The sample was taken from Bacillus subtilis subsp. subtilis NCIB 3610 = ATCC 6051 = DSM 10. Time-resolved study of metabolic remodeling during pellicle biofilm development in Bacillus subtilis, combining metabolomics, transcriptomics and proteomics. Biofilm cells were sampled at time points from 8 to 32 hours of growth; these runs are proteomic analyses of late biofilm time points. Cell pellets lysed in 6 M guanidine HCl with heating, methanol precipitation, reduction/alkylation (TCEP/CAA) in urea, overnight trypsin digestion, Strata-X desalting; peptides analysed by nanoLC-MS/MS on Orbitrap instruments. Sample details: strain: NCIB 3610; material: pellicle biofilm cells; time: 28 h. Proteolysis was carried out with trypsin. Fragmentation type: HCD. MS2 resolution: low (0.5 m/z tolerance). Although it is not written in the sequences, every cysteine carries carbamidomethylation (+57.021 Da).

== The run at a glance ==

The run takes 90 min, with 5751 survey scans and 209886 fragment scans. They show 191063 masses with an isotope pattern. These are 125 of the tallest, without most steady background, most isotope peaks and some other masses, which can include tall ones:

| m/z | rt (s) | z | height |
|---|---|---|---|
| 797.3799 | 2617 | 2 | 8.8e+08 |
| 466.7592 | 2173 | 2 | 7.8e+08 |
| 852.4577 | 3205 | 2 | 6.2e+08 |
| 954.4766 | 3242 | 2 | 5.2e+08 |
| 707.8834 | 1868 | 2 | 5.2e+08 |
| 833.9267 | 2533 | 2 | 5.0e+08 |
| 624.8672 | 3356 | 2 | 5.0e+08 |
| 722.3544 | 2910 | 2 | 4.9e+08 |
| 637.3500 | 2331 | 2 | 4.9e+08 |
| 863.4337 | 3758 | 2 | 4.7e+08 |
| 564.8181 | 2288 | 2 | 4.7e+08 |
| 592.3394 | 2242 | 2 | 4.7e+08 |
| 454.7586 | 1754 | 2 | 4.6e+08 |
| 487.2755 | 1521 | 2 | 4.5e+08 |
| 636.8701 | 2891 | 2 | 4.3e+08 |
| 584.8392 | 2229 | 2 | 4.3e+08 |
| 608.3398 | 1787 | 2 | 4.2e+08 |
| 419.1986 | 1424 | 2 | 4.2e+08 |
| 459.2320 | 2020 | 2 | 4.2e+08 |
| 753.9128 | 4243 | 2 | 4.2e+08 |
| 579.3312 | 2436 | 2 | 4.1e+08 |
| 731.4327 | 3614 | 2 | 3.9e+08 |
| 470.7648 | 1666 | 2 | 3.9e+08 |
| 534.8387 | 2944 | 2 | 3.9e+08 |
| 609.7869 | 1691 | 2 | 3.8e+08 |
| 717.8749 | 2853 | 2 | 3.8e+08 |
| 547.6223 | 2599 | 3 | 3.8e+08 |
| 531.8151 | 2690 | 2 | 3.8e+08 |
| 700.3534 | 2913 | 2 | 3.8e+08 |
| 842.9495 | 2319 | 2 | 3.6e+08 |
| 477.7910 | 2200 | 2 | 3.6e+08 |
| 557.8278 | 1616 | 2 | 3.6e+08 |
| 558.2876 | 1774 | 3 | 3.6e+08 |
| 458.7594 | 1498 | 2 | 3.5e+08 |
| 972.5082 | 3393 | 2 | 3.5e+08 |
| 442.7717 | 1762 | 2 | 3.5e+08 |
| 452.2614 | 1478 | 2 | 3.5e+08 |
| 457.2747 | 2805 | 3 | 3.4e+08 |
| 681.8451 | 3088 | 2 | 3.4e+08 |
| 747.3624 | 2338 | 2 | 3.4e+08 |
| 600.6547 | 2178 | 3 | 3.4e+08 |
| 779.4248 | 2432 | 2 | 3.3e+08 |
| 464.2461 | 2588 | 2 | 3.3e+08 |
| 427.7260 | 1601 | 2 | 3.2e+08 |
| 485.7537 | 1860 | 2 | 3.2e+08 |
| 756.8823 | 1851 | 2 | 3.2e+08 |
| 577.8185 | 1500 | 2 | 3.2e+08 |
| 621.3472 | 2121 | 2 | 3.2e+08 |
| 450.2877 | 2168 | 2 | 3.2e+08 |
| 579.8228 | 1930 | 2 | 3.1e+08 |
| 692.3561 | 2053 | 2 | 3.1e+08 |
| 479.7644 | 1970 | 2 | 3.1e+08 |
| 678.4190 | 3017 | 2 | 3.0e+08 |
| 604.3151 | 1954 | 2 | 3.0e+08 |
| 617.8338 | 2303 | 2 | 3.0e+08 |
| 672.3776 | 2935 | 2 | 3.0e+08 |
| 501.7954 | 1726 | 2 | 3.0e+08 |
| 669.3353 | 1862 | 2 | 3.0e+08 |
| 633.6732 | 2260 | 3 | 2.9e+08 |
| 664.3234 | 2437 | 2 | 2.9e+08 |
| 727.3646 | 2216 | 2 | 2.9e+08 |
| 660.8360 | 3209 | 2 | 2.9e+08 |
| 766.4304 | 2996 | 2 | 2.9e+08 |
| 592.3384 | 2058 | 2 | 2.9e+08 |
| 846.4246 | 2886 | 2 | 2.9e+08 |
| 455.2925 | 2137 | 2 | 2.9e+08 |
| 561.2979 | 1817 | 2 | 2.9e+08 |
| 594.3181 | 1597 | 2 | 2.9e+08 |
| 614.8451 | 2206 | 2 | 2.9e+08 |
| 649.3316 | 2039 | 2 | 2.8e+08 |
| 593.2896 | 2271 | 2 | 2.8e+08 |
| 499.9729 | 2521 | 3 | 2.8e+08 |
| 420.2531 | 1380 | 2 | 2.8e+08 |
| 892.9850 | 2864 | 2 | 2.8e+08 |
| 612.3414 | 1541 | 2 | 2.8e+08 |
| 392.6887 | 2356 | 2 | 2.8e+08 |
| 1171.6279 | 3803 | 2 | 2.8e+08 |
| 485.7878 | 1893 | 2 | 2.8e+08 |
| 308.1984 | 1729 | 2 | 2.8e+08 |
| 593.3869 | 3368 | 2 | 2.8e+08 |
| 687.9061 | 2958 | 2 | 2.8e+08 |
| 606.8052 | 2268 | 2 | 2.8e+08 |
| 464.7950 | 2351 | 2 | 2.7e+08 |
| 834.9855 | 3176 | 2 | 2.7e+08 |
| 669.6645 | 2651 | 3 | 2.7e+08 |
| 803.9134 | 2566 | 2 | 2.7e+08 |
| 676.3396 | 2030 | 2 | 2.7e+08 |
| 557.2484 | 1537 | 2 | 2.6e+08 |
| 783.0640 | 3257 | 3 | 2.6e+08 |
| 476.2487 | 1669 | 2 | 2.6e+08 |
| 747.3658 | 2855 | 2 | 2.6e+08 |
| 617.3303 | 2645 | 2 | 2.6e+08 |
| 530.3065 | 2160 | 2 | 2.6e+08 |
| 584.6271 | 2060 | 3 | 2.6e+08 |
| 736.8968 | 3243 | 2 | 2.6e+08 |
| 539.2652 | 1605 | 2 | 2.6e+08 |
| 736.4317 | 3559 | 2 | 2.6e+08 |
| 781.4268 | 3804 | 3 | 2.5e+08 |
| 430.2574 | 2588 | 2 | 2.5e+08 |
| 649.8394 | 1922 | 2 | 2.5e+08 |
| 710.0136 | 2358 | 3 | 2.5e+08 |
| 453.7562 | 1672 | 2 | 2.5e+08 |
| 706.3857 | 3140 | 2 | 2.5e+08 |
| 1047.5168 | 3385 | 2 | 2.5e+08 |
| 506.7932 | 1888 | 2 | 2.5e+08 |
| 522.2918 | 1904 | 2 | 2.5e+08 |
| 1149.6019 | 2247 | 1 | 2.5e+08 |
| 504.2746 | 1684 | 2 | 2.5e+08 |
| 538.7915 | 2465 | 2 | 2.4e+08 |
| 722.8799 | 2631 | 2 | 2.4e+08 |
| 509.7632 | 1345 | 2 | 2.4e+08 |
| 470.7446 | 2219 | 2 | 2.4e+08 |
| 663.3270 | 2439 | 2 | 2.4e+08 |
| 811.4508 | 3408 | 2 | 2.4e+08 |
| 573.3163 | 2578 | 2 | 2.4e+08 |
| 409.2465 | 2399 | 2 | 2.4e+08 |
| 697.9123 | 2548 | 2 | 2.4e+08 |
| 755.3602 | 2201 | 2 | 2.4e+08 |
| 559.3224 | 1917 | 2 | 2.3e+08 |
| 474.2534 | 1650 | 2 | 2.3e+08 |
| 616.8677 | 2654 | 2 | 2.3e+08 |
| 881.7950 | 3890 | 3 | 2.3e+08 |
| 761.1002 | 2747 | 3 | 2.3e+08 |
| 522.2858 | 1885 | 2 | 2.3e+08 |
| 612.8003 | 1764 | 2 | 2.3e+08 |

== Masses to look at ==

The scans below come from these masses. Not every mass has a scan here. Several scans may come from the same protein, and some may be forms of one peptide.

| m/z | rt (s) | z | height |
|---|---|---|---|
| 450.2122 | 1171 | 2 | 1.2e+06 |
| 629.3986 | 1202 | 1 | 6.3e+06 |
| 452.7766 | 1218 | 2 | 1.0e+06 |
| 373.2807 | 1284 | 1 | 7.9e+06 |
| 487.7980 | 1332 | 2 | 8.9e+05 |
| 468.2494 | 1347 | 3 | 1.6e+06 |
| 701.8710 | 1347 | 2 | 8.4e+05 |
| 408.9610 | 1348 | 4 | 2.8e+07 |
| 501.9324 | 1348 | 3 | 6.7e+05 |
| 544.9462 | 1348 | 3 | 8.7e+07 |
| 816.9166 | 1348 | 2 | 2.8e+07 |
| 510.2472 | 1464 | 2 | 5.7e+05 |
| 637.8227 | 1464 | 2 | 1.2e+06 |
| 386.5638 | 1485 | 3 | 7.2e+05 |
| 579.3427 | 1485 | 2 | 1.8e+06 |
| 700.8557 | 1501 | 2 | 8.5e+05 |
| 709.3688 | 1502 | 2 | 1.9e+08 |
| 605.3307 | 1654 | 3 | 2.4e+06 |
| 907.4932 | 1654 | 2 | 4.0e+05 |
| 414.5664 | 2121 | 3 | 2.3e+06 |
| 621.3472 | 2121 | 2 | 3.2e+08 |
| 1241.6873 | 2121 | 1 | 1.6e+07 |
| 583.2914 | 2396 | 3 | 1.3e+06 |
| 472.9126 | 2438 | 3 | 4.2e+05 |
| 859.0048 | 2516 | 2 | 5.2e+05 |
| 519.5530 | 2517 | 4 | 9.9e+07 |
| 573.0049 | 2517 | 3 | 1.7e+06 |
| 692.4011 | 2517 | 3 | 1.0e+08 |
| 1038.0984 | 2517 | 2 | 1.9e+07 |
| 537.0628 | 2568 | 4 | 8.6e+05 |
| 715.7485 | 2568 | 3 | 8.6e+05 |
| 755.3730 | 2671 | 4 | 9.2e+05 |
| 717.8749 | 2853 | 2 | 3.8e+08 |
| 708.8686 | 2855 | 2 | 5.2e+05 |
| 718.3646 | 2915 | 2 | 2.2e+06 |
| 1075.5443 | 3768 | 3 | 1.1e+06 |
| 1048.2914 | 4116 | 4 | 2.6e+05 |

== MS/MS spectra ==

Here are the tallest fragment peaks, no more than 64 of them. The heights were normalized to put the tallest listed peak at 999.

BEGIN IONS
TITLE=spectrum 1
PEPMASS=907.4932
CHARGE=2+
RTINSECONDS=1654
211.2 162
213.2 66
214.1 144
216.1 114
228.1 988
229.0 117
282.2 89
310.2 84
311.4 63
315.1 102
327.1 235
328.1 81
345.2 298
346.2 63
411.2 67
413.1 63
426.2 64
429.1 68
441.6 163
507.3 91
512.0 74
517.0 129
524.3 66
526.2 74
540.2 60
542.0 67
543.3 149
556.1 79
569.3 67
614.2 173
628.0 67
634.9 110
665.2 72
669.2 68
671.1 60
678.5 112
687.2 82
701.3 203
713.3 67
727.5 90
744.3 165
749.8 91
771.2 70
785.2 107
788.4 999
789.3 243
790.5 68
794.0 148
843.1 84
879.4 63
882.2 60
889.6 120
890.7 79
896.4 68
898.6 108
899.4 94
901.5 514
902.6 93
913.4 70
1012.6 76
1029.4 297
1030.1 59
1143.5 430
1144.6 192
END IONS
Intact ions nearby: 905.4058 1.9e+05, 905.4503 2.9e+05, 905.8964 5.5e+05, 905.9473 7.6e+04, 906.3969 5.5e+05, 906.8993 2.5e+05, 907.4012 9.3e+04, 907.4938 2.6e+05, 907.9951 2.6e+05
Fragment annotation: y3 +AVR = 345.2, y4 +K[+70.0419] = 543.3, y5 +A = 614.2, y6 +S = 701.3, y7 +S = 788.4, y8 +I = 901.5, y9 +Q = 1029.4, y10 +N = 1143.5, y12++ +TE = 687.2, y13++ +N = 744.3, y14++ +V = 794.0, b2 +IN = 228.1, b3 +V = 327.1, b5 +NT = 542.0, b6 +E = 671.1, b7 +N = 785.2, b8 +Q = 913.4, y4-NH3 = 526.2, y9-NH3 = 1012.6, b3-NH3 = 310.2, b5-H2O = 524.3, b8-NH3 = 896.4, a4 = 413.1, p-H2O++ = 898.6, y7 iso1 = 789.3, y8 iso1 = 902.6, y10 iso1 = 1144.6
Match: INVNTENQISSAK[+70.0419]AVR - strong
From: Probable fructose-bisphosphate aldolase (fbaA, P13243)

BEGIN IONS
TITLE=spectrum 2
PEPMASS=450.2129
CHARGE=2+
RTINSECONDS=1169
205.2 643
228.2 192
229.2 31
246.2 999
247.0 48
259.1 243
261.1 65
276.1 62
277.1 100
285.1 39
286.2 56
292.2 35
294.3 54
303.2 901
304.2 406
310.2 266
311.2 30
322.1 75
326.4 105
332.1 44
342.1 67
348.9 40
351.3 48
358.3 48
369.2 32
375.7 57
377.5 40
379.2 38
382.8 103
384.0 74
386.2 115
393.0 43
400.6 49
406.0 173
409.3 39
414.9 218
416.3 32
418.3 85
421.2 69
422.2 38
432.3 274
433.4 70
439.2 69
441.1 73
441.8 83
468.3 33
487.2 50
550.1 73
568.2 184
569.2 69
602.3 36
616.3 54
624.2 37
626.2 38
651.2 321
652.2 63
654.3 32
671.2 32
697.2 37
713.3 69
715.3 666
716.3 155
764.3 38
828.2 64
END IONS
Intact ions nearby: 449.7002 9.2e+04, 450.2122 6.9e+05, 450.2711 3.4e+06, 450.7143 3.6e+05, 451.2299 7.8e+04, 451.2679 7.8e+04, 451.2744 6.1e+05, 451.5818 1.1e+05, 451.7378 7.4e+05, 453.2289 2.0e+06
Fragment annotation: y2 +YK = 310.2, y3 +E = 439.2, y4 +E = 568.2, y5 +M[+15.9949] = 715.3, y6++ +L = 414.9, b3 +ALM[+15.9949] = 332.1, y3-H2O = 421.2, y4-H2O = 550.1, y4 iso1 = 569.2, y5 iso1 = 716.3
Match: ALM[+15.9949]EEYK - moderate
From: Probable fructose-bisphosphate aldolase (fbaA, P13243), if the peptide is right

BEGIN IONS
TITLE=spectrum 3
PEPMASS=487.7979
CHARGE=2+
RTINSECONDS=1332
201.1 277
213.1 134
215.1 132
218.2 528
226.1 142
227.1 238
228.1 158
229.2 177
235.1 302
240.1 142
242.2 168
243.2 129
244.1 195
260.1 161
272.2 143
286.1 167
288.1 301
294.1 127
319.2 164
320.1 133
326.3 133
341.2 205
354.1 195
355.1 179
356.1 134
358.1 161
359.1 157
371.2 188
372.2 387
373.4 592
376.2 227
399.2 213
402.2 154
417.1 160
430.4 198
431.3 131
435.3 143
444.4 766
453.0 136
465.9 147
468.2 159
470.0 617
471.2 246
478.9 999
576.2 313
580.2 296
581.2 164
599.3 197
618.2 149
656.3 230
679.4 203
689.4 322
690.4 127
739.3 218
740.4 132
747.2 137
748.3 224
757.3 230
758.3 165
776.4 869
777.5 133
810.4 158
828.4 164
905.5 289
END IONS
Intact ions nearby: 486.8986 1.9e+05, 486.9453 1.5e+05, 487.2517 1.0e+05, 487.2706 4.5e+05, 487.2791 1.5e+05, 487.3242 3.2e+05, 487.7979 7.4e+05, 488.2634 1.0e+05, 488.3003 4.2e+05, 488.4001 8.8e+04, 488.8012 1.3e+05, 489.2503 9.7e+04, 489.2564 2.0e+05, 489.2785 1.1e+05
Fragment annotation: y2 +AK = 218.2, y3 +T = 319.2, y4 +G = 376.2, y6 +SL = 576.2, y7 +I = 689.4, y8 +S = 776.4, b2 +K[+70.0419]S = 286.1, b3 +I = 399.2, b5 +SL = 599.3, b6 +G = 656.3, b7 +T = 757.3, b8 +A = 828.4, y2-NH3 = 201.1, a3 = 371.2, p-H2O++ = 478.9, y7 iso1 = 690.4, y8 iso1 = 777.5
Match: K[+70.0419]SISLGTAK - strong
From: Probable fructose-bisphosphate aldolase (fbaA, P13243)

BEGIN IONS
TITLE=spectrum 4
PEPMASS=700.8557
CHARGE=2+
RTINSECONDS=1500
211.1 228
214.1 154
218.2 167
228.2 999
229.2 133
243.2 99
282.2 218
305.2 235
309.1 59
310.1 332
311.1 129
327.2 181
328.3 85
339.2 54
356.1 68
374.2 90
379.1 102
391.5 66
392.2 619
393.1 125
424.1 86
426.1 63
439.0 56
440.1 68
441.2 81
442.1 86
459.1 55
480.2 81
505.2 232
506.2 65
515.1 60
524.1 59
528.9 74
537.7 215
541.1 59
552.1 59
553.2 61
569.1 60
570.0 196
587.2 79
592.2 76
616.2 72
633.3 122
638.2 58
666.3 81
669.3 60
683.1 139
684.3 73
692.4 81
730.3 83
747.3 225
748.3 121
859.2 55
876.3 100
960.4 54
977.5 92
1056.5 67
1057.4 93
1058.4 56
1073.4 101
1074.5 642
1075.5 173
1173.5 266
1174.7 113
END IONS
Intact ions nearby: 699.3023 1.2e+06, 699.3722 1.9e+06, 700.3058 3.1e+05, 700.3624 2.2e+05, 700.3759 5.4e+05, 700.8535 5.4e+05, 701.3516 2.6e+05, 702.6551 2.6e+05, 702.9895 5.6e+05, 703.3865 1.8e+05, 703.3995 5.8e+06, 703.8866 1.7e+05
Fragment annotation: y2 +AK = 218.2, y3 +S = 305.2, y4 +S = 392.2, y5 +I = 505.2, y6 +Q = 633.3, y7 +N = 747.3, y8 +E = 876.3, y9 +T = 977.5, y10 +N[-17.0265] = 1074.5, y10++ = 537.7, y11 +V = 1173.5, y11++ = 587.2, b2 +IN = 228.2, b3 +V = 327.2, b4 +N[-17.0265] = 424.1, y6-NH3 = 616.2, y7-NH3 = 730.3, y9-NH3 = 960.4, y10-H2O = 1056.5, y10-NH3 = 1057.4, b2-NH3 = 211.1, b3-H2O = 309.1, b3-NH3 = 310.1, y4-H2O or y7++ = 374.2, y4 iso1 = 393.1, y5 iso1 = 506.2, y7 iso1 = 748.3, y10-NH3 iso1 = 1058.4, y10 iso1 = 1075.5, y11 iso1 = 1174.7
Match: INVN[-17.0265]TENQISSAK - weak / INVNTEN[-17.0265]QISSAK - very weak
From: Probable fructose-bisphosphate aldolase (fbaA, P13243), if the peptide is right

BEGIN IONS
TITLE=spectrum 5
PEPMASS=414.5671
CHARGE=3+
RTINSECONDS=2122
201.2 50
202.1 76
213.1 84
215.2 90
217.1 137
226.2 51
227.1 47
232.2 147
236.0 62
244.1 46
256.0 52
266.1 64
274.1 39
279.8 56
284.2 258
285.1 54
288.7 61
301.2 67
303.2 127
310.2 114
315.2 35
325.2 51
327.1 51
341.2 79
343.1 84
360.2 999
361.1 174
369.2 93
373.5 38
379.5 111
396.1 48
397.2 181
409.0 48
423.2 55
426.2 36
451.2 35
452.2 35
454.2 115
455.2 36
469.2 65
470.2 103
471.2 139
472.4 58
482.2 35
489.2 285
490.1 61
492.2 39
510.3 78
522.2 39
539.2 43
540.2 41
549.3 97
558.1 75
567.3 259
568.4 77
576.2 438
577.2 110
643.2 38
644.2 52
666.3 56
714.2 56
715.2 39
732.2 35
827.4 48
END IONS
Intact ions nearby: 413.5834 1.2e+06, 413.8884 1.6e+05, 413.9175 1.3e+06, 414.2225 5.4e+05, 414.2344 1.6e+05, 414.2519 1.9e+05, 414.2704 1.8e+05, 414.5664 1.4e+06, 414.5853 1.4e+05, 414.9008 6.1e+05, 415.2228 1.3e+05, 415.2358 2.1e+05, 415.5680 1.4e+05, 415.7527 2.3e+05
Fragment annotation: y2 +GR = 232.2, y3 +A = 303.2, y4 +G = 360.2, y5 +E = 489.2, y6 +S = 576.2, y6++ = 288.7, y8 +GV = 732.2, y9++ +L = 423.2, b4 = 397.2, b5 +L = 510.3, b6 +G = 567.3, b7 +V = 666.3, b10++ +SEG = 470.2, y4-NH3 = 343.1, b3-H2O = 266.1, b6-H2O = 549.3, a4 = 369.2, b3 or b6++ = 284.2, y4 iso1 = 361.1, y5 iso1 = 490.1, b6 iso1 = 568.4, y6 iso1 = 577.2
Match: SPVILGVSEGAGR - very strong
From: Probable fructose-bisphosphate aldolase (fbaA, P13243)

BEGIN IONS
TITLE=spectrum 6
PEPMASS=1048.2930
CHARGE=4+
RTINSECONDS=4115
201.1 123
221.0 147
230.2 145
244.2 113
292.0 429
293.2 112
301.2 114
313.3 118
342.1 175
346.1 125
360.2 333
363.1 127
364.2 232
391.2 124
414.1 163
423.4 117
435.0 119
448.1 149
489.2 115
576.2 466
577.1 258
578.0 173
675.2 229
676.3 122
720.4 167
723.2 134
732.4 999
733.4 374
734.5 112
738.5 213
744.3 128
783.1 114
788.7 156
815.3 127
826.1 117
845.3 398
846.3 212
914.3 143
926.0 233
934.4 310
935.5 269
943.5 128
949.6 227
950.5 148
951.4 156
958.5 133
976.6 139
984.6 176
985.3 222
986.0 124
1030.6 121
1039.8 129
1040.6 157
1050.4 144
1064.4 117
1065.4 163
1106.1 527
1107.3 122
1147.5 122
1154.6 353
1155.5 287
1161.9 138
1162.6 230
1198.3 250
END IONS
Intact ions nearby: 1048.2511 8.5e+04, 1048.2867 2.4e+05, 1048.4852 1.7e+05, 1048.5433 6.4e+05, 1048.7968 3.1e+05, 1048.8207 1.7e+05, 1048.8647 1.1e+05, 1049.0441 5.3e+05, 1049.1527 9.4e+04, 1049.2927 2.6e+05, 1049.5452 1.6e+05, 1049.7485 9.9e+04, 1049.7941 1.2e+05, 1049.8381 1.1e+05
Compared with scan 5, the neutral mass is about 2948.46 Da heavier. Shared peaks include that scan's y4, y5 and y8.
Fragment annotation: y4 = 360.2, y5 +E = 489.2, y7 +VS = 675.2, y8 +G = 732.4, y9 +L = 845.3, y10 +I = 958.5, y12 +PV = 1154.6, y14++ +K[+70.0419]S = 720.4, y18++ = 949.6, y19++ +A = 985.3, y21++ +LQ = 1106.1, b2 +GY = 221.0, b3 +A = 292.0, b4 +V = 391.2, b5 +G = 448.1, b7 +QF = 723.2, b10 +NLN = 1064.4, b17++ = 934.4, b21++ = 1147.5, y4-H2O = 342.1, a4 = 363.1, y6 or b6 = 576.2, y7 iso1 = 676.3, y8 iso1 = 733.4, y9 iso1 = 846.3, y12 iso1 = 1155.5
Match: GYAVGQFNLNNLEFTQAILQAAEEEK[+70.0419]SPVILGVSEGAGR - moderate
From: Probable fructose-bisphosphate aldolase (fbaA, P13243), if the peptide is right

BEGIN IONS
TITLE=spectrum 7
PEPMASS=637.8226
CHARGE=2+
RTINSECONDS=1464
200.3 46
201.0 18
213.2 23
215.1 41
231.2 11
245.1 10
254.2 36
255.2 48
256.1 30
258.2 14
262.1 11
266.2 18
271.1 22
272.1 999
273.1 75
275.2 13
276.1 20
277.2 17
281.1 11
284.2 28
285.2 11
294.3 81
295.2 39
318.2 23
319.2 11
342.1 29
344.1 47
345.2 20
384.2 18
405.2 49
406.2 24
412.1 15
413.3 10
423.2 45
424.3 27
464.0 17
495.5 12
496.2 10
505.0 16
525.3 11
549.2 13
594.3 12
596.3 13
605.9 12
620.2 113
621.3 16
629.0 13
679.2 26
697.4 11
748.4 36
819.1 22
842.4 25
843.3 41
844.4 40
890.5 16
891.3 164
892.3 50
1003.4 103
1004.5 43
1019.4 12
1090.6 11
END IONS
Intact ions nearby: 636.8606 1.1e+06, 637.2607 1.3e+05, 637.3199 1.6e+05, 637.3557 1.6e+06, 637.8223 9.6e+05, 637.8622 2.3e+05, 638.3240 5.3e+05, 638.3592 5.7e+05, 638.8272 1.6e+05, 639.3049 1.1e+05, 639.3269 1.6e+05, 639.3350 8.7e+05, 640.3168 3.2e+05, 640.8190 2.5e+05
Fragment annotation: y2 +PR = 272.1, y5 +EYD = 679.2, y7 +PD = 891.3, b3 +LAA = 256.1, b9 = 1003.4, y2-H2O = 254.2, y2-NH3 = 255.2, y7 iso1 = 892.3, b9 iso1 = 1004.5
Match: LAAKPDEYDPR - very strong
From: Probable fructose-bisphosphate aldolase (fbaA, P13243)

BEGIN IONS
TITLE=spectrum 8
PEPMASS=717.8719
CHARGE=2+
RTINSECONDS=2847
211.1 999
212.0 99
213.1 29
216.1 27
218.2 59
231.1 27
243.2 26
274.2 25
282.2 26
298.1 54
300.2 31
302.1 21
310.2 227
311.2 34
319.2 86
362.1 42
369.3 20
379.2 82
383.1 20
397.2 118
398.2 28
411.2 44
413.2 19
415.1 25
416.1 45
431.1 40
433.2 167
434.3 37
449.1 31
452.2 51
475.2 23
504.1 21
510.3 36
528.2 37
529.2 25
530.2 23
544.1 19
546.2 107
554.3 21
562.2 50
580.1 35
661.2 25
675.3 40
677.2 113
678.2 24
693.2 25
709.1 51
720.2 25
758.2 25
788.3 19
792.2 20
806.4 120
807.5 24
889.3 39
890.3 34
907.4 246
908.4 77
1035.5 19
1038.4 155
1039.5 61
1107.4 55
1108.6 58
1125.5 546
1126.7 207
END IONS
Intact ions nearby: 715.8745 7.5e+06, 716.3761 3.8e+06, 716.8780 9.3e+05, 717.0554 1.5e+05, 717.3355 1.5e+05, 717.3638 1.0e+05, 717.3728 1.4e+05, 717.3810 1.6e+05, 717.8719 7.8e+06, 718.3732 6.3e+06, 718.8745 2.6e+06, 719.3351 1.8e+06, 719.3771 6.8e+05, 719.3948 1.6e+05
Fragment annotation: y2 +AK = 218.2, y3 +T = 319.2, y4 +N = 433.2, y5 +L = 546.2, y6 +M = 677.2, y7 +E = 806.4, y8 +T = 907.4, y9 +M = 1038.4, y10 +S = 1125.5, b2 +PL = 211.1, b3 +V = 310.2, b4 +S = 397.2, b5 +M = 528.2, y3-NH3 = 302.1, y4-H2O = 415.1, y4-NH3 = 416.1, y7-H2O = 788.3, y10-H2O = 1107.4, b4-H2O = 379.2, b5-H2O = 510.3, a3 = 282.2, a4 = 369.3, b4 iso1 = 398.2, y4 iso1 = 434.3, y6 iso1 = 678.2, y7 iso1 = 807.5, y8 iso1 = 908.4, y9 iso1 = 1039.5, y10 iso1 = 1126.7
Match: PLVSMTEMLNTAK - very strong
From: Probable fructose-bisphosphate aldolase (fbaA, P13243)

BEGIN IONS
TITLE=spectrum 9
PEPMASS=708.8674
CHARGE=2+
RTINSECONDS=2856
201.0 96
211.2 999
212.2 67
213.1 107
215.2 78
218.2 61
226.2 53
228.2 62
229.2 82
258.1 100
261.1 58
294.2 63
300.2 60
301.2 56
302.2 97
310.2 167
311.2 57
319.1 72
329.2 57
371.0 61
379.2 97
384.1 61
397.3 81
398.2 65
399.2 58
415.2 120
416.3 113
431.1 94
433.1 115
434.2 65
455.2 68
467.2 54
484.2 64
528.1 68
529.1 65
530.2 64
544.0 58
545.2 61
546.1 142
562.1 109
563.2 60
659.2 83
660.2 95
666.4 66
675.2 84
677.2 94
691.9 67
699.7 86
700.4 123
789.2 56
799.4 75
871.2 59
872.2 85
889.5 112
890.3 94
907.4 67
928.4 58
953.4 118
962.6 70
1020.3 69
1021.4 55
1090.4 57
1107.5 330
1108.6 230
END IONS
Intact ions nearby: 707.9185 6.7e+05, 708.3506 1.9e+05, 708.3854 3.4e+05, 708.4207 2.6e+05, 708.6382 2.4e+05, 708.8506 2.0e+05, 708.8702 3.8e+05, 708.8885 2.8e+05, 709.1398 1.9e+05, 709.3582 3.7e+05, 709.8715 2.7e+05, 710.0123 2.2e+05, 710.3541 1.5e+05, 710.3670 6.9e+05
Against scan 8, this peptide measures about 18.01 Da lighter. Recurring here: that scan's b2, b3, b4, y2, y3, y4, y5 and y6. Moved by the same mass: that scan's y8 to 889.5, y9 to 1020.3, y10 to 1107.5.
Fragment annotation: y2 +AK = 218.2, y3 +T = 319.1, y4 +N = 433.1, y5 +L = 546.1, y6 +M = 677.2, y8 +T[-18.0106]E = 889.5, y9 +M = 1020.3, y10 +S = 1107.5, b2 +PL = 211.2, b3 +V = 310.2, b4 +S = 397.3, y2-NH3 = 201.0, y3-NH3 = 302.2, y4-H2O = 415.2, y10-NH3 = 1090.4, b4-H2O = 379.2, y12++ or y6-NH3 = 660.2, p-H2O++ = 699.7, y9 iso1 = 1021.4, y10 iso1 = 1108.6
Match: PLVSMT[-18.0106]EMLNTAK - moderate / PLVSMTE[-18.0106]MLNTAK - very weak
From: Probable fructose-bisphosphate aldolase (fbaA, P13243)

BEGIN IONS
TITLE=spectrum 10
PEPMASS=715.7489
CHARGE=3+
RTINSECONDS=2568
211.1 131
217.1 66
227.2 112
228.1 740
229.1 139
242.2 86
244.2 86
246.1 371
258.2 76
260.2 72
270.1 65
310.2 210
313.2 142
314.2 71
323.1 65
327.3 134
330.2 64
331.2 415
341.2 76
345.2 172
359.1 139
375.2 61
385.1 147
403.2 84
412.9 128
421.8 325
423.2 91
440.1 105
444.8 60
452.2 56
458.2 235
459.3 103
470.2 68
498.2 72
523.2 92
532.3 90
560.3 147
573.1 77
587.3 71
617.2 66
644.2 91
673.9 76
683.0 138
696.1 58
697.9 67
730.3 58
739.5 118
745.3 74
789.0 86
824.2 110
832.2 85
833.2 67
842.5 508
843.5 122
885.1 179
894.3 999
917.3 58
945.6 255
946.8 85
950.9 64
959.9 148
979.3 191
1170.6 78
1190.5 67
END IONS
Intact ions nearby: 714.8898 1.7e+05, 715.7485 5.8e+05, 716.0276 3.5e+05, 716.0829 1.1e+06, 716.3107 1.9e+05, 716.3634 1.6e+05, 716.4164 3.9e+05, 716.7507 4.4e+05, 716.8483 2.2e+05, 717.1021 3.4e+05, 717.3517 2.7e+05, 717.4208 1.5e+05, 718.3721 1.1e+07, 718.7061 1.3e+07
Fragment annotation: y2 +K[+70.0419]K = 345.2, y3 +I = 458.2, y5 +AD = 644.2, y6 +T = 745.3, y7 +P = 842.5, y7++ = 421.8, y11 = 1170.6, y13++ +HG = 683.0, y14++ +L = 739.5, y15++ +V = 789.0, y17++ +PL = 894.3, y19++ +GL = 979.3, b3 +STG = 246.1, b4 +L = 359.1, b13 = 1190.5, y2-H2O = 327.3, y13-H2O++ = 673.9, y17-H2O++ = 885.1, b3-H2O = 228.1, b4-H2O = 341.2, a4 = 331.2, y7 iso1 = 843.5
Match: STGLPLVLHGGTGIPTADIK[+70.0419]K - strong
From: Probable fructose-bisphosphate aldolase (fbaA, P13243)

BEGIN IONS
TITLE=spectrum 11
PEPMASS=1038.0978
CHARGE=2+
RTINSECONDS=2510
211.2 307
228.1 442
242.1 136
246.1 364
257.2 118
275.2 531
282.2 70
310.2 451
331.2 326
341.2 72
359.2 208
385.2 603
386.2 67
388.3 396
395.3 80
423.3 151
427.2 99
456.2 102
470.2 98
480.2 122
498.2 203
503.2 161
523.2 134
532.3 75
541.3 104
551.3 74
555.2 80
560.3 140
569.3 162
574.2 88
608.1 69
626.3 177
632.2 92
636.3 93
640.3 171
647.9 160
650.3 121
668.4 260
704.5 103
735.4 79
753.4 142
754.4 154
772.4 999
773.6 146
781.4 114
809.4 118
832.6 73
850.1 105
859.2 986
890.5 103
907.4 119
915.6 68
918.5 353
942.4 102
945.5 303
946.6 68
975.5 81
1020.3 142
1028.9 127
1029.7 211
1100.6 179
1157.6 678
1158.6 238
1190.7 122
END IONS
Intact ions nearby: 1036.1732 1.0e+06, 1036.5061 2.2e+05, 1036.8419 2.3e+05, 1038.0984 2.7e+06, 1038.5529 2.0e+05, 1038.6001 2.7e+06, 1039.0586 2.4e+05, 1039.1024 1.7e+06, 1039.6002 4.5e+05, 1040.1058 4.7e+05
Relative to scan 10, this peptide measures about 70.04 Da lighter. The peaks in common include scan 10's b3, b4 and b13. Moved by the same mass: scan 10's y2 to 275.2, y3 to 388.3, y5 to 574.2, y7 to 772.4, y11 to 1100.6.
Fragment annotation: y2 +KK = 275.2, y3 +I = 388.3, y4 +D = 503.2, y5 +A = 574.2, y7 +PT = 772.4, y11 = 1100.6, y12 +G = 1157.6, y13++ +H = 647.9, y14++ +L = 704.5, y17++ +PLV = 859.2, y18++ +L = 915.6, b3 +STG = 246.1, b4 +L = 359.2, b5 +P = 456.2, b6 +L = 569.3, b7 +V = 668.4, b8 +L = 781.4, b9 +H = 918.5, b10 +G = 975.5, b13 +GTG = 1190.7, y2-H2O = 257.2, b3-H2O = 228.1, b4-H2O = 341.2, b6-H2O = 551.3, b7-H2O = 650.3, a6 = 541.3, a7 = 640.3, a8 = 753.4, a9 = 890.5, y7-H2O or y15++ = 754.4, p-H2O++ = 1028.9, y7 iso1 = 773.6, y12 iso1 = 1158.6
Match: STGLPLVLHGGTGIPTADIKK - very strong
From: Probable fructose-bisphosphate aldolase (fbaA, P13243)

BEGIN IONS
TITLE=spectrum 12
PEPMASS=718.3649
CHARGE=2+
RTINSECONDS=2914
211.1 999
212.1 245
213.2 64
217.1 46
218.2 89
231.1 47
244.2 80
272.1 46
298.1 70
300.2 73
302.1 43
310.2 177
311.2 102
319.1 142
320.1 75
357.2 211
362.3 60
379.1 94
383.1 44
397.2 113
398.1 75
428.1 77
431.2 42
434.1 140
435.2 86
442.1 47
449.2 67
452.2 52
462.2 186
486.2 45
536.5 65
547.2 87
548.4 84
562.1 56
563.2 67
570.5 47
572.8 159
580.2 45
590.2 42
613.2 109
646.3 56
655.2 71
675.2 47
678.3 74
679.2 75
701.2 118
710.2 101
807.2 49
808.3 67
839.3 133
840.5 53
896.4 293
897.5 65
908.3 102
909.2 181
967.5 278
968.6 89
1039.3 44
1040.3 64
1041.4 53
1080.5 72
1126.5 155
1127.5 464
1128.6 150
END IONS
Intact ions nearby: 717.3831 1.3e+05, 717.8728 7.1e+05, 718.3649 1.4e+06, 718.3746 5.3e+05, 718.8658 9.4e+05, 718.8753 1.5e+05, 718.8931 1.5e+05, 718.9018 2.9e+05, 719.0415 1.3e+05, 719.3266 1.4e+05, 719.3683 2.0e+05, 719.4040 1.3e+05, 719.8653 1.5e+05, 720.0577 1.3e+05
Against scan 8, the neutral mass is about 0.99 Da heavier. Recurring here: scan 8's b2, b3, b4, y2 and y3.
Fragment annotation: y2 +AK = 218.2, y3 +T = 319.1, y4 +N[+0.9840] = 434.1, y5 +L = 547.2, y6 +M = 678.3, y8 +TE = 908.3, y10 +SM = 1126.5, y11++ +V = 613.2, b2 +PL = 211.1, b3 +V = 310.2, b4 +S = 397.2, y3-NH3 = 302.1, b4-H2O = 379.1
Match: PLVSMTEMLN[+0.9840]TAK - very strong
From: Probable fructose-bisphosphate aldolase (fbaA, P13243)

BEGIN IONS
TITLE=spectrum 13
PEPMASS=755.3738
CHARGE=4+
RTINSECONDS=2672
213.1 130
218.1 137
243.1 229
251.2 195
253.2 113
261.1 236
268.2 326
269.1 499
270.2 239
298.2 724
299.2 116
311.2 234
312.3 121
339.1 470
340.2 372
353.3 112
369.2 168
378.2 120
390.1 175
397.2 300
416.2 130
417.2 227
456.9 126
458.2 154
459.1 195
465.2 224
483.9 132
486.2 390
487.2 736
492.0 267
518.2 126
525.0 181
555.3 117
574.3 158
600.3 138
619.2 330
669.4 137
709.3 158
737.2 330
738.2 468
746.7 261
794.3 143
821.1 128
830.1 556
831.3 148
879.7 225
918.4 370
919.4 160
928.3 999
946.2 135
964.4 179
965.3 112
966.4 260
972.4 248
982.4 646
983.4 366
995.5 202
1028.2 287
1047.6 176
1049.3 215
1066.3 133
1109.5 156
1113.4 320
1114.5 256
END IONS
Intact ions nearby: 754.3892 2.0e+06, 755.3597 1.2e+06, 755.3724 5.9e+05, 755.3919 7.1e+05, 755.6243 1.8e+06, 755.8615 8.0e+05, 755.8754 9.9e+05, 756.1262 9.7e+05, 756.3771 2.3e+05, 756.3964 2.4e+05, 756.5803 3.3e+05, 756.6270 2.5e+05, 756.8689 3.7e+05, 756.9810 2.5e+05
Fragment annotation: y2 +AK = 218.1, y3 +C = 378.2, y4 +S = 465.2, y8++ = 458.2, y9 +G = 972.4, y10 +H = 1109.5, y12++ +LD = 669.4, y13++ +H = 738.2, y14++ +I = 794.3, y15++ +A = 830.1, y16++ +V = 879.7, y17++ +P = 928.3, y17+++ = 619.2, y19++ +TV = 1028.2, b5 = 574.3, b6 +Y = 737.2, b8 +KV = 964.4, b9-H2O = 1047.6, a6 = 709.3, b8 iso1 = 965.3
Match: ALMEEYKVTVPVAIHLDHGSSFESCAK - very strong
From: Probable fructose-bisphosphate aldolase (fbaA, P13243)

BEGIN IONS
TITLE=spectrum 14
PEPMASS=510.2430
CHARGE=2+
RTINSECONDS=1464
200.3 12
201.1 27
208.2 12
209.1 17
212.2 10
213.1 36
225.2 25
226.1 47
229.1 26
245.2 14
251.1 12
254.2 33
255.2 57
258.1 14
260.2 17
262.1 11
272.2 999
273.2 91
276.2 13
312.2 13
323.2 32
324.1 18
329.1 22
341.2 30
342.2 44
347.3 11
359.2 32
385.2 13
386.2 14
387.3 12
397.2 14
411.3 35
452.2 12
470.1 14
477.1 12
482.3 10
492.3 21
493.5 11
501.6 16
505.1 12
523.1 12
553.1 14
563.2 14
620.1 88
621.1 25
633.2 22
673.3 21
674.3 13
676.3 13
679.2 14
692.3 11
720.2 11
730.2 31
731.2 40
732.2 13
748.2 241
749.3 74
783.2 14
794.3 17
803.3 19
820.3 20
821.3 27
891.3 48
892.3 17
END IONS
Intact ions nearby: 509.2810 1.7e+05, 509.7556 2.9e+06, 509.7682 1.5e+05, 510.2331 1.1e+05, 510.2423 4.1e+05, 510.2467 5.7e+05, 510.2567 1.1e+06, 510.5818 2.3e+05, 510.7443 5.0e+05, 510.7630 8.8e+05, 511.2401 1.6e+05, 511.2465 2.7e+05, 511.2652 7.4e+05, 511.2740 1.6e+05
Compared with scan 7, this peptide measures about 255.16 Da lighter. The two peak together, so the shorter may have broken off the longer in the ion source. Recurring here: scan 7's y2 and y7. Moved by the same mass: scan 7's b9 to 748.2 (b6 here).
Fragment annotation: y2 +PR = 272.2, y7 = 891.3, b2 +KP = 226.1, b3 +D = 341.2, b5 +EY = 633.2, b6 +D = 748.2, y2-H2O = 254.2, y2-NH3 = 255.2, b3-H2O = 323.2, b6-H2O = 730.2, b6-NH3 = 731.2, b6-NH3 iso1 = 732.2, b6 iso1 = 749.3, y7 iso1 = 892.3
Match: KPDEYDPR - very strong
From: Probable fructose-bisphosphate aldolase (fbaA, P13243)

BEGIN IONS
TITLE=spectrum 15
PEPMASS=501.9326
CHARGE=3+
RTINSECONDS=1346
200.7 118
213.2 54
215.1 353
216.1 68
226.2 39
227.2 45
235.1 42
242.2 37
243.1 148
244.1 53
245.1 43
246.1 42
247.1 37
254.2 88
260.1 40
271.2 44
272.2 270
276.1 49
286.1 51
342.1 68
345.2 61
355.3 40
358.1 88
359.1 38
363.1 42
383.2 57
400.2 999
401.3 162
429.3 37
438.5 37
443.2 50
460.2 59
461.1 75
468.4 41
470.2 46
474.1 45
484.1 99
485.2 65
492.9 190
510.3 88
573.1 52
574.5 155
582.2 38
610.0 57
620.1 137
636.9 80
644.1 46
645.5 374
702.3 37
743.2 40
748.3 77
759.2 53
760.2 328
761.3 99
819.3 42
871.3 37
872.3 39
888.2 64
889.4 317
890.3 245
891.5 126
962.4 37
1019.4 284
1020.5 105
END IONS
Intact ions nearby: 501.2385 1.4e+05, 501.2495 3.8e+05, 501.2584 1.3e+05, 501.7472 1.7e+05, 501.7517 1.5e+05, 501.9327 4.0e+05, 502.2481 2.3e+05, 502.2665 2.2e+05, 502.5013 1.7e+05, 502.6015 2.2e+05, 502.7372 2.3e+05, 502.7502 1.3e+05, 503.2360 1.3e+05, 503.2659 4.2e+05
Fragment annotation: y3 +PRK = 400.2, y3++ = 200.7, y8 = 1019.4, y8++ = 510.3, y9++ +K = 574.5, y10++ +A = 610.0, y11++ +A = 645.5, b2 +TL = 215.1, b5++ +AAK = 243.1, y3 iso1 = 401.3, y8 iso1 = 1020.5
Match: TLAAKPDEYDPRK - very strong
From: Probable fructose-bisphosphate aldolase (fbaA, P13243)

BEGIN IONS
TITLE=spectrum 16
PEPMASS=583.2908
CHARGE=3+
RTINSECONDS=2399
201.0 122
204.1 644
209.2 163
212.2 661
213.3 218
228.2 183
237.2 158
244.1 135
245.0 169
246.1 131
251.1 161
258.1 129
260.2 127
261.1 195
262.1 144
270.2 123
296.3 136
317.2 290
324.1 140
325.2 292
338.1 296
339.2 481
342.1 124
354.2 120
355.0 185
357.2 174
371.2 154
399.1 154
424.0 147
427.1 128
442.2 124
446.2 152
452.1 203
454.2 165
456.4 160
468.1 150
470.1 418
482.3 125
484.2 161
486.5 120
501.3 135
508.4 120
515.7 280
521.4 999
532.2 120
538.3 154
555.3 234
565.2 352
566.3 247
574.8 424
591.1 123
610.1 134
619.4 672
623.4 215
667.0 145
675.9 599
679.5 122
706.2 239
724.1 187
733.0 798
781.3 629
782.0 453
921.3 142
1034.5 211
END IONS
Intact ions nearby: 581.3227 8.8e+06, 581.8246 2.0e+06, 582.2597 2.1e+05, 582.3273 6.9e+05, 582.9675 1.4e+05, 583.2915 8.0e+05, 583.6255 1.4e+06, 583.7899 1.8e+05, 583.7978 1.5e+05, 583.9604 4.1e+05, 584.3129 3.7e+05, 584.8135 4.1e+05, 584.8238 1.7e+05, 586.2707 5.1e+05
Fragment annotation: no assignments
Match: unidentified

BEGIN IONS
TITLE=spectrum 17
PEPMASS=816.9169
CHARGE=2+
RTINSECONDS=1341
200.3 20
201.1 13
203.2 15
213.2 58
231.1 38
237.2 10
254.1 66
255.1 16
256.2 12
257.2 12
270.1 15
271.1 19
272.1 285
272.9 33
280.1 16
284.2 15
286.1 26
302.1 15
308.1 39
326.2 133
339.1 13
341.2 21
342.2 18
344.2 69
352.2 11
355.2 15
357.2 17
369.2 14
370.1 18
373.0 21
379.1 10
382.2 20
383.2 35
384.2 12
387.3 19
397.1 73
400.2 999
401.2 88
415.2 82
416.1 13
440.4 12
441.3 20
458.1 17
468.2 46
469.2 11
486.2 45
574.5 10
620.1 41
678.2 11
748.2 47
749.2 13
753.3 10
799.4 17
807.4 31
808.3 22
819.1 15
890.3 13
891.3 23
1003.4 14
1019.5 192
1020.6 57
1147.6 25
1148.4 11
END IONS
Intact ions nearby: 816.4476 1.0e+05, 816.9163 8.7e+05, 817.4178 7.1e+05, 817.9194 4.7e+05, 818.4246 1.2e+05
Relative to scan 15, this peptide measures about 129.04 Da heavier. The two peak together, so the shorter may have broken off the longer in the ion source. The peaks in common include that scan's y3 and y8. Shifted by that mass: scan 15's b2 to 344.2 (b3 here).
Fragment annotation: y3 +PRK = 400.2, y6 +EYD = 807.4, y8 +PD = 1019.5, y9 +K = 1147.6, b2 +ET = 231.1, b3 +L = 344.2, b4 +A = 415.2, b5 +A = 486.2, y2-NH3 = 286.1, y3-NH3 = 383.2, b2-H2O = 213.2, b3-H2O = 326.2, b4-H2O = 397.1, b5-H2O = 468.2, y3-NH3 iso1 = 384.2, y3 iso1 = 401.2, b4 iso1 = 416.1, b5-H2O iso1 = 469.2, y8 iso1 = 1020.6, y9 iso1 = 1148.4
Match: ETLAAKPDEYDPRK - very strong
From: Probable fructose-bisphosphate aldolase (fbaA, P13243)

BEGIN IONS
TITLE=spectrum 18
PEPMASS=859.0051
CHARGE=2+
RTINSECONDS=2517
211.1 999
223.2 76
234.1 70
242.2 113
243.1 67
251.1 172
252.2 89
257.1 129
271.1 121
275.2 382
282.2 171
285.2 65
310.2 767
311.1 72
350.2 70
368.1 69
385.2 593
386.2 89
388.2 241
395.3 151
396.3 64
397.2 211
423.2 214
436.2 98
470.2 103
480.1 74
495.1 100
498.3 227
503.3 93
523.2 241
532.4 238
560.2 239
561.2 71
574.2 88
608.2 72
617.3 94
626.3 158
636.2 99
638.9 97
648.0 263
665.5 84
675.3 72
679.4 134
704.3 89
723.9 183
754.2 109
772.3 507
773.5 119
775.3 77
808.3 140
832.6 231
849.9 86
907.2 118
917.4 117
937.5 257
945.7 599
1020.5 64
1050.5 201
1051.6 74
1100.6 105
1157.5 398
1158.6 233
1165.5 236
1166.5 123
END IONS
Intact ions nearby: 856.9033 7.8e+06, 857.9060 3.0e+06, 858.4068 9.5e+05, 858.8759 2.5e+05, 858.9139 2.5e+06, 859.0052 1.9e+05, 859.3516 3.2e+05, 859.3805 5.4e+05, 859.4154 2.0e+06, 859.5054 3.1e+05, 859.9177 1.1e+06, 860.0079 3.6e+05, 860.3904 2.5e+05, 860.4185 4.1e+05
Compared with scan 11, the neutral mass is about 358.19 Da lighter. The two peak together, so the shorter may have broken off the longer in the ion source. Recurring here: scan 11's y3, y4, y5, y7, y11, y12, y13++ and y14++. Shifted by that mass: that scan's b6 to 211.1 (b2 here), b7 to 310.2 (b3 here), b8 to 423.2 (b4 here), b9 to 560.2 (b5 here), b10 to 617.3 (b6 here).
Fragment annotation: y2 +KK = 275.2, y3 +I = 388.2, y4 +D = 503.3, y5 +A = 574.2, y6 +T = 675.3, y7 +P = 772.3, y11 = 1100.6, y12 +G = 1157.5, y13++ +H = 648.0, y14++ +L = 704.3, b2 +PL = 211.1, b3 +V = 310.2, b4 +L = 423.2, b5 +H = 560.2, b6 +G = 617.3, b8 +GT = 775.3, b10 +GI = 945.7, b14++ = 665.5, y2-H2O = 257.1, a3 = 282.2, a4 = 395.3, a5 = 532.4, p-H2O++ = 849.9, b5 iso1 = 561.2, y7 iso1 = 773.5, y12 iso1 = 1158.6
Match: PLVLHGGTGIPTADIKK - very strong
From: Probable fructose-bisphosphate aldolase (fbaA, P13243)

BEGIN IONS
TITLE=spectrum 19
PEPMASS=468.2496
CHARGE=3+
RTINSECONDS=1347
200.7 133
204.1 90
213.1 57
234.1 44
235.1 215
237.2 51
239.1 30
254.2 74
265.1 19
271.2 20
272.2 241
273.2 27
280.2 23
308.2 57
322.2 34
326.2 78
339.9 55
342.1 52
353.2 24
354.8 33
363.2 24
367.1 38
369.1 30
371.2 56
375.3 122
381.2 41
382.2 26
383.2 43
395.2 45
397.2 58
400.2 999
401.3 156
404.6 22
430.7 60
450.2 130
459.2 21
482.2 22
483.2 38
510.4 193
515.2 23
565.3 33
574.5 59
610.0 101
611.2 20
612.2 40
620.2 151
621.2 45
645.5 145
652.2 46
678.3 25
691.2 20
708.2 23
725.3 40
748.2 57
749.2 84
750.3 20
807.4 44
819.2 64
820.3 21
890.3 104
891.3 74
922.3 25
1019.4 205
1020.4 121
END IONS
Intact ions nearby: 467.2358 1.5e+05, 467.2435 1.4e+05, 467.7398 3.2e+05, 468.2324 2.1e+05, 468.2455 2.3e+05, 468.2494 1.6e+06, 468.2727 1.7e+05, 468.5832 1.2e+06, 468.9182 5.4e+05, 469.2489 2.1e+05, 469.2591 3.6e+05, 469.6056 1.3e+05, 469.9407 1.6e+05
Against scan 15, this peptide measures about 101.05 Da lighter. The two peak together, so the shorter may have broken off the longer in the ion source. Recurring here: scan 15's y3, y3++, y8, y8++, y9++, y10++ and y11++.
Fragment annotation: y3 +PRK = 400.2, y3++ = 200.7, y4 +D = 515.2, y5 +Y = 678.3, y6 +E = 807.4, y7 +D = 922.3, y8 +P = 1019.4, y8++ = 510.4, y9++ +K = 574.5, y10++ +A = 610.0, y11++ +A = 645.5, b7 = 725.3, b7++ = 363.2, b11-H2O++ or b11-NH3++ = 620.2, y3 iso1 = 401.3, y8 iso1 = 1020.4
Match: LAAKPDEYDPRK - very strong
From: Probable fructose-bisphosphate aldolase (fbaA, P13243)

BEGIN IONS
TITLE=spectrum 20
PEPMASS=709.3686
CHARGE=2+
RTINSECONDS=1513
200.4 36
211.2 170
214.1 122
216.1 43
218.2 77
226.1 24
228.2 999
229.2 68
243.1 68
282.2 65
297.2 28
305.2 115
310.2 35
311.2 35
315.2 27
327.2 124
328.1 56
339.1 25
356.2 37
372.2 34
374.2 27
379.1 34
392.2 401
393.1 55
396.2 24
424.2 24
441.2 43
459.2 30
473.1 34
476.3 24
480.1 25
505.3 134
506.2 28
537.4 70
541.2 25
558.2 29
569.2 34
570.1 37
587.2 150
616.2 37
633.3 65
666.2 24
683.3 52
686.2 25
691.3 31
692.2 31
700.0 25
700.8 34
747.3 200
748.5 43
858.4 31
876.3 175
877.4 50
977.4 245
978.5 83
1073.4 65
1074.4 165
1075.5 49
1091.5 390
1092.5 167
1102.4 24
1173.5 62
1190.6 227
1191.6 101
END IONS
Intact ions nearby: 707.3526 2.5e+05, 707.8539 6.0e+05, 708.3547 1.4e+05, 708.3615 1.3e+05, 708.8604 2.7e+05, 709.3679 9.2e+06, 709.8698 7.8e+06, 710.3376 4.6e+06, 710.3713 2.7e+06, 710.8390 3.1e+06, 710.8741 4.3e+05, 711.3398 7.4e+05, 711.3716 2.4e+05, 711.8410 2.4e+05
Compared with scan 1, the neutral mass is about 396.25 Da lighter. Shared peaks include scan 1's b2 and b3. Moved by the same mass: that scan's y5 to 218.2 (y2 here), y6 to 305.2 (y3 here), y7 to 392.2 (y4 here), y8 to 505.3 (y5 here), y9 to 633.3 (y6 here).
Fragment annotation: y2 +AK = 218.2, y3 +S = 305.2, y4 +S = 392.2, y5 +I = 505.3, y6 +Q = 633.3, y7 +N = 747.3, y8 +E = 876.3, y9 +T = 977.4, y10 +N = 1091.5, y11 +V = 1190.6, b2 +IN = 228.2, b3 +V = 327.2, b4 +N = 441.2, y8-H2O = 858.4, y10-NH3 = 1074.4, y11-NH3 = 1173.5, b2-NH3 = 211.2, b3-NH3 = 310.2, b4-NH3 = 424.2, y4 iso1 = 393.1, y5 iso1 = 506.2, y8 iso1 = 877.4, y9 iso1 = 978.5, y10-NH3 iso1 = 1075.5, y10 iso1 = 1092.5, y11 iso1 = 1191.6
Match: INVNTENQISSAK - very strong
From: Probable fructose-bisphosphate aldolase (fbaA, P13243)

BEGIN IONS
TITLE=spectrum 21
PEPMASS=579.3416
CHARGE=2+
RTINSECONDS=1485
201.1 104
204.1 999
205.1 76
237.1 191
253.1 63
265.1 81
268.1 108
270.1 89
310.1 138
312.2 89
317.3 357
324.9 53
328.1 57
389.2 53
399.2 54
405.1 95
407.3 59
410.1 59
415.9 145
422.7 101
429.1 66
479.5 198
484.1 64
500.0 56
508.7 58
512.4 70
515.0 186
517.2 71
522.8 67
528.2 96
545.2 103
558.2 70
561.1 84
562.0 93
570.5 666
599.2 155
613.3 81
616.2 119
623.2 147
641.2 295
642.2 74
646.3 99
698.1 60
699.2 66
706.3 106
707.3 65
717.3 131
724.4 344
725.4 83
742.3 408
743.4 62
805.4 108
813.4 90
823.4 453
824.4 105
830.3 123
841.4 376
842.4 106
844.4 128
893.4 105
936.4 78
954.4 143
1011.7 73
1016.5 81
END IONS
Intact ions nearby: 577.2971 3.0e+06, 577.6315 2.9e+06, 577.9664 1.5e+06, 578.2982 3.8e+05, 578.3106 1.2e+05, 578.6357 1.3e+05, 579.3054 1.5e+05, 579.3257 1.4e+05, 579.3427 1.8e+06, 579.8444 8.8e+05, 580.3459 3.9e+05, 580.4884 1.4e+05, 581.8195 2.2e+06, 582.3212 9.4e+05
Fragment annotation: y2 +GK = 204.1, y3 +I = 317.3, y5 +TV = 517.2, y6 +E = 646.3, y7 +K[+70.0419] = 844.4, y7++ = 422.7, y8++ +I = 479.5, y9++ +A = 515.0, b2 +EA = 201.1, b5 +IK[+70.0419]E = 641.2, b6 +T = 742.3, b7 +V = 841.4, b8 +I = 954.4, y4-NH3 = 399.2, b5-H2O = 623.2, b6-H2O = 724.4, b7-H2O = 823.4, b8-H2O = 936.4, a7 = 813.4, p-H2O++ = 570.5, b5 iso1 = 642.2, b6-H2O iso1 = 725.4, b6 iso1 = 743.4, b7-H2O iso1 = 824.4, b7 iso1 = 842.4
Match: EAIK[+70.0419]ETVIGK - strong
From: Probable fructose-bisphosphate aldolase (fbaA, P13243)

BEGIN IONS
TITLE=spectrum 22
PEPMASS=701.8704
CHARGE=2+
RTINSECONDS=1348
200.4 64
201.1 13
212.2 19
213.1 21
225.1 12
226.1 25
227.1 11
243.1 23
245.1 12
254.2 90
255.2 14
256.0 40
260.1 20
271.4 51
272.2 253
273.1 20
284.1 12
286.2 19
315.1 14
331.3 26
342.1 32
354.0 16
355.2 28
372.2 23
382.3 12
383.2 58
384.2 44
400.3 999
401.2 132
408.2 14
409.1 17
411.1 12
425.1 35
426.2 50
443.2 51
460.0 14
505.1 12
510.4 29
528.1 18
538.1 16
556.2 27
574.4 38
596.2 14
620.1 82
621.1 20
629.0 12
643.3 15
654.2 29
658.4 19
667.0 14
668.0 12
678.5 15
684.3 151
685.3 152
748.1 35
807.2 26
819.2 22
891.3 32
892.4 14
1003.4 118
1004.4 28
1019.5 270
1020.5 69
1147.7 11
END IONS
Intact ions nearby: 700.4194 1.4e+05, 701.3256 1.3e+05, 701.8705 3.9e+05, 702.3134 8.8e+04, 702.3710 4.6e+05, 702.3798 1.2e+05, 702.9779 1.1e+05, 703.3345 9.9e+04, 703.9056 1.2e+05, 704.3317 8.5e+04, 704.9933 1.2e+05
Same neutral mass as scan 19, in a different charge state and at about the same time. The peaks in common include that scan's y3, y6, y8, y8++ and y9++.
Fragment annotation: y3 +PRK = 400.3, y6 +EYD = 807.2, y8 +PD = 1019.5, y8++ = 510.4, y9++ +K = 574.4, b3 +LAA = 256.0, b9 = 1003.4, y3-NH3 = 383.2, y3 iso1 = 401.2, b9 iso1 = 1004.4, y8 iso1 = 1020.5
Match: LAAKPDEYDPRK - very strong
From: Probable fructose-bisphosphate aldolase (fbaA, P13243)

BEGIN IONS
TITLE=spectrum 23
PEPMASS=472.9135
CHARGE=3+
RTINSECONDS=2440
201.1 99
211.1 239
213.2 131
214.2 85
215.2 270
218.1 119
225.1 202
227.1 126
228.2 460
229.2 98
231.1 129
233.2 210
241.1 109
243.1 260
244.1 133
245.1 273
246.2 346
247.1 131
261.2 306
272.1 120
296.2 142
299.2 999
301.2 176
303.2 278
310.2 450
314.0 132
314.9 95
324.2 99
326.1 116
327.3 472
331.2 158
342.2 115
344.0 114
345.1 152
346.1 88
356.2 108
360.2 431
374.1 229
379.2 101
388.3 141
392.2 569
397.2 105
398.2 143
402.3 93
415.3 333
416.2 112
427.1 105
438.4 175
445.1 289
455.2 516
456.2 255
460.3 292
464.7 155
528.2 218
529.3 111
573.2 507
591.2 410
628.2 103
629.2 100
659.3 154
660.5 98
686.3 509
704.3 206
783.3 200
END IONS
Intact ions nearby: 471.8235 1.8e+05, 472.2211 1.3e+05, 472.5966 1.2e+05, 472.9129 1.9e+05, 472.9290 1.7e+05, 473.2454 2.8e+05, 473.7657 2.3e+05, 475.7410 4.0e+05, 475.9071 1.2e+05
Fragment annotation: y2 +AK = 218.1, y3 +T[-18.0106] = 301.2, y4 +N = 415.3, y6 +ML = 659.3, b2 +PL = 211.1, b3 +V = 310.2, b4 +S = 397.2, y4-NH3 = 398.2, b4-H2O = 379.2, b11-H2O++ = 591.2, y8++ or b8++ = 445.1, b5 or y5 = 528.2, y4 iso1 = 416.2
Match: PLVSMTEMLNT[-18.0106]AK - weak
From: Probable fructose-bisphosphate aldolase (fbaA, P13243), if the peptide is right

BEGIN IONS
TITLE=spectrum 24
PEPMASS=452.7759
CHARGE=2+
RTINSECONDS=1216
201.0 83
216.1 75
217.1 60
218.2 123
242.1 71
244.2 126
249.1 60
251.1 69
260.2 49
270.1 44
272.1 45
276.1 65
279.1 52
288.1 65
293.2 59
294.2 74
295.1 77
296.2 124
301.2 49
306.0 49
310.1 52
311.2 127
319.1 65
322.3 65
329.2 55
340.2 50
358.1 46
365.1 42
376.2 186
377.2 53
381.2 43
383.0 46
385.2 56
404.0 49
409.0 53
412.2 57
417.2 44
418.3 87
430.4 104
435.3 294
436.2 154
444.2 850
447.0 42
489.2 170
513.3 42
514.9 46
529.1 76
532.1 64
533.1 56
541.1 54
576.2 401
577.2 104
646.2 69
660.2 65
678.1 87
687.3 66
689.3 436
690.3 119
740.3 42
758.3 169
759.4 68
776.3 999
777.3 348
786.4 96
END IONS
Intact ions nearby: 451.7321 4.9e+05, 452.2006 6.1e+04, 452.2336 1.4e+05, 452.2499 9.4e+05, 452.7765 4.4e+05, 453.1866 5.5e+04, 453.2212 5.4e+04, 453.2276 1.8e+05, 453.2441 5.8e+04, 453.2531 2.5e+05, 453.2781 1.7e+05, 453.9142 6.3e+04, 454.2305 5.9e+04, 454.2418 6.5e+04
Against scan 3, the neutral mass is about 70.04 Da lighter. Recurring here: scan 3's y2, y3, y4, y6, y7 and y8. Shifted by that mass: that scan's b2 to 216.1, b3 to 329.2, b7 to 687.3, b8 to 758.3.
Fragment annotation: y2 +AK = 218.2, y3 +T = 319.1, y4 +G = 376.2, y5 +L = 489.2, y6 +S = 576.2, y7 +I = 689.3, y8 +S = 776.3, b2 +KS = 216.1, b3 +I = 329.2, b7 = 687.3, b8 +A = 758.3, y2-NH3 = 201.0, y4-H2O = 358.1, b3-H2O = 311.2, b8-H2O = 740.3, y4 iso1 = 377.2, y6 iso1 = 577.2, y7 iso1 = 690.3, y8 iso1 = 777.3
Match: KSISLGTAK - very strong
From: Probable fructose-bisphosphate aldolase (fbaA, P13243)

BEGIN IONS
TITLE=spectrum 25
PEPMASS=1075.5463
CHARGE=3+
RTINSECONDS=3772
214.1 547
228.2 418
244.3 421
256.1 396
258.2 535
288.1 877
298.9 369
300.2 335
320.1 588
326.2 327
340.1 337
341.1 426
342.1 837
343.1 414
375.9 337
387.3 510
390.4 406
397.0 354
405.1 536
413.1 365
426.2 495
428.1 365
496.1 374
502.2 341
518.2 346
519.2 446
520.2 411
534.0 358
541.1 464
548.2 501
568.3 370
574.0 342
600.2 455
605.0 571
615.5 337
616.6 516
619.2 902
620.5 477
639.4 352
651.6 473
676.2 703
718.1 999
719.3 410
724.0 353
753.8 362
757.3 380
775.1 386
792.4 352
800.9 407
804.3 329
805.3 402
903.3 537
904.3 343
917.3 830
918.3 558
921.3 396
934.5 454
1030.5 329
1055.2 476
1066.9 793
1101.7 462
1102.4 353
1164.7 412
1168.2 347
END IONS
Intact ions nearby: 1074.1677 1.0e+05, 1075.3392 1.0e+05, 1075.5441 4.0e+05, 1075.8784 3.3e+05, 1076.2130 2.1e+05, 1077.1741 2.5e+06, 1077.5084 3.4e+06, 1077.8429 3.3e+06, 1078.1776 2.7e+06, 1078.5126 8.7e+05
Fragment annotation: y3 +EEK = 405.1, y5 +AE = 605.0, y6 +A = 676.2, y8 +LQ = 917.3, y9 +I = 1030.5, b4 = 548.2, b5 +A = 619.2, b8 +VGQ = 903.3, b11++ +FNL = 639.4, a2 = 300.2, y7 or y14++ = 804.3, b8 iso1 = 904.3, y8 iso1 = 918.3
Match: EK[+70.0419]GYAVGQFNLNNLEFTQAILQAAEEEK - moderate
From: Probable fructose-bisphosphate aldolase (fbaA, P13243), if the peptide is right

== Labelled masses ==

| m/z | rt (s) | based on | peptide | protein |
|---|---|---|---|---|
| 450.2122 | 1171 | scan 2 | ALM[+15.9949]EEYK (uncertain) | fbaA, if the peptide is right |
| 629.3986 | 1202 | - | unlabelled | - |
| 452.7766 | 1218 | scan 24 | KSISLGTAK | fbaA |
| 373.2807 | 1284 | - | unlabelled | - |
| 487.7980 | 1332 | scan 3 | K[+70.0419]SISLGTAK | fbaA |
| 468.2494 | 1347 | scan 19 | LAAKPDEYDPRK | fbaA |
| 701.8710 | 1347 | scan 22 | LAAKPDEYDPRK | fbaA |
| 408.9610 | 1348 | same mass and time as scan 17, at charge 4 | ETLAAKPDEYDPRK | fbaA |
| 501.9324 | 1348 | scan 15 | TLAAKPDEYDPRK | fbaA |
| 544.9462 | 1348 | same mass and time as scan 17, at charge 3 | ETLAAKPDEYDPRK | fbaA |
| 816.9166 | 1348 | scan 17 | ETLAAKPDEYDPRK | fbaA |
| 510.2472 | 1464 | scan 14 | KPDEYDPR | fbaA |
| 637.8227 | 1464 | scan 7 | LAAKPDEYDPR | fbaA |
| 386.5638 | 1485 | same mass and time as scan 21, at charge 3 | EAIK[+70.0419]ETVIGK | fbaA |
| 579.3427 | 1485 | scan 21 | EAIK[+70.0419]ETVIGK | fbaA |
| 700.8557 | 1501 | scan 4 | INVN[-17.0265]TENQISSAK (only a guess) | fbaA, if the peptide is right |
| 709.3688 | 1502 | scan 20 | INVNTENQISSAK | fbaA |
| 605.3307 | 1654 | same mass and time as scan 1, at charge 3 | INVNTENQISSAK[+70.0419]AVR | fbaA |
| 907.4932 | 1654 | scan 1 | INVNTENQISSAK[+70.0419]AVR | fbaA |
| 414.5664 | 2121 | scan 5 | SPVILGVSEGAGR | fbaA |
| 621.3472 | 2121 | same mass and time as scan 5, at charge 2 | SPVILGVSEGAGR | fbaA |
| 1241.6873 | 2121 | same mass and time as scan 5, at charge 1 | SPVILGVSEGAGR | fbaA |
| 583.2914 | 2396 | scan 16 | unlabelled | - |
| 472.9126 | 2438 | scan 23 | PLVSMTEMLNT[-18.0106]AK (only a guess) | fbaA, if the peptide is right |
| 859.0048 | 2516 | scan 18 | PLVLHGGTGIPTADIKK | fbaA |
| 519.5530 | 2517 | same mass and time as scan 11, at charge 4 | STGLPLVLHGGTGIPTADIKK | fbaA |
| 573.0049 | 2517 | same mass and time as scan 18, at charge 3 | PLVLHGGTGIPTADIKK | fbaA |
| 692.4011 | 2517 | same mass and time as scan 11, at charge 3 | STGLPLVLHGGTGIPTADIKK | fbaA |
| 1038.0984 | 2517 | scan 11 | STGLPLVLHGGTGIPTADIKK | fbaA |
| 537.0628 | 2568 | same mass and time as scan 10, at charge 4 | STGLPLVLHGGTGIPTADIK[+70.0419]K | fbaA |
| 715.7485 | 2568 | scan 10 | STGLPLVLHGGTGIPTADIK[+70.0419]K | fbaA |
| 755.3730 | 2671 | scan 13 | ALMEEYKVTVPVAIHLDHGSSFESCAK | fbaA |
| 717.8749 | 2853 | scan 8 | PLVSMTEMLNTAK | fbaA |
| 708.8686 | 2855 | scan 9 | PLVSMT[-18.0106]EMLNTAK (site uncertain) | fbaA |
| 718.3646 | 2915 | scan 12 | PLVSMTEMLN[+0.9840]TAK | fbaA |
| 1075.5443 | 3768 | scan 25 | EK[+70.0419]GYAVGQFNLNNLEFTQAILQAAEEEK (uncertain) | fbaA, if the peptide is right |
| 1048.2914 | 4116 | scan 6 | GYAVGQFNLNNLEFTQAILQAAEEEK[+70.0419]SPVILGVSEGAGR (uncertain) | fbaA, if the peptide is right |

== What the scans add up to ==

- Scans 1, 3, 5, 7, 8, 9, 10, 11, 12, 13, 14, 15, 17, 18, 19, 20, 21, 22 and 24: 14 peptides of Probable fructose-bisphosphate aldolase (fbaA, P13243). These scans cover residues 2-14, 43-55, 69-95, 201-259 and 266-275 of its 285 residues. Scans 2, 4, 6, 23 and 25 may belong here too.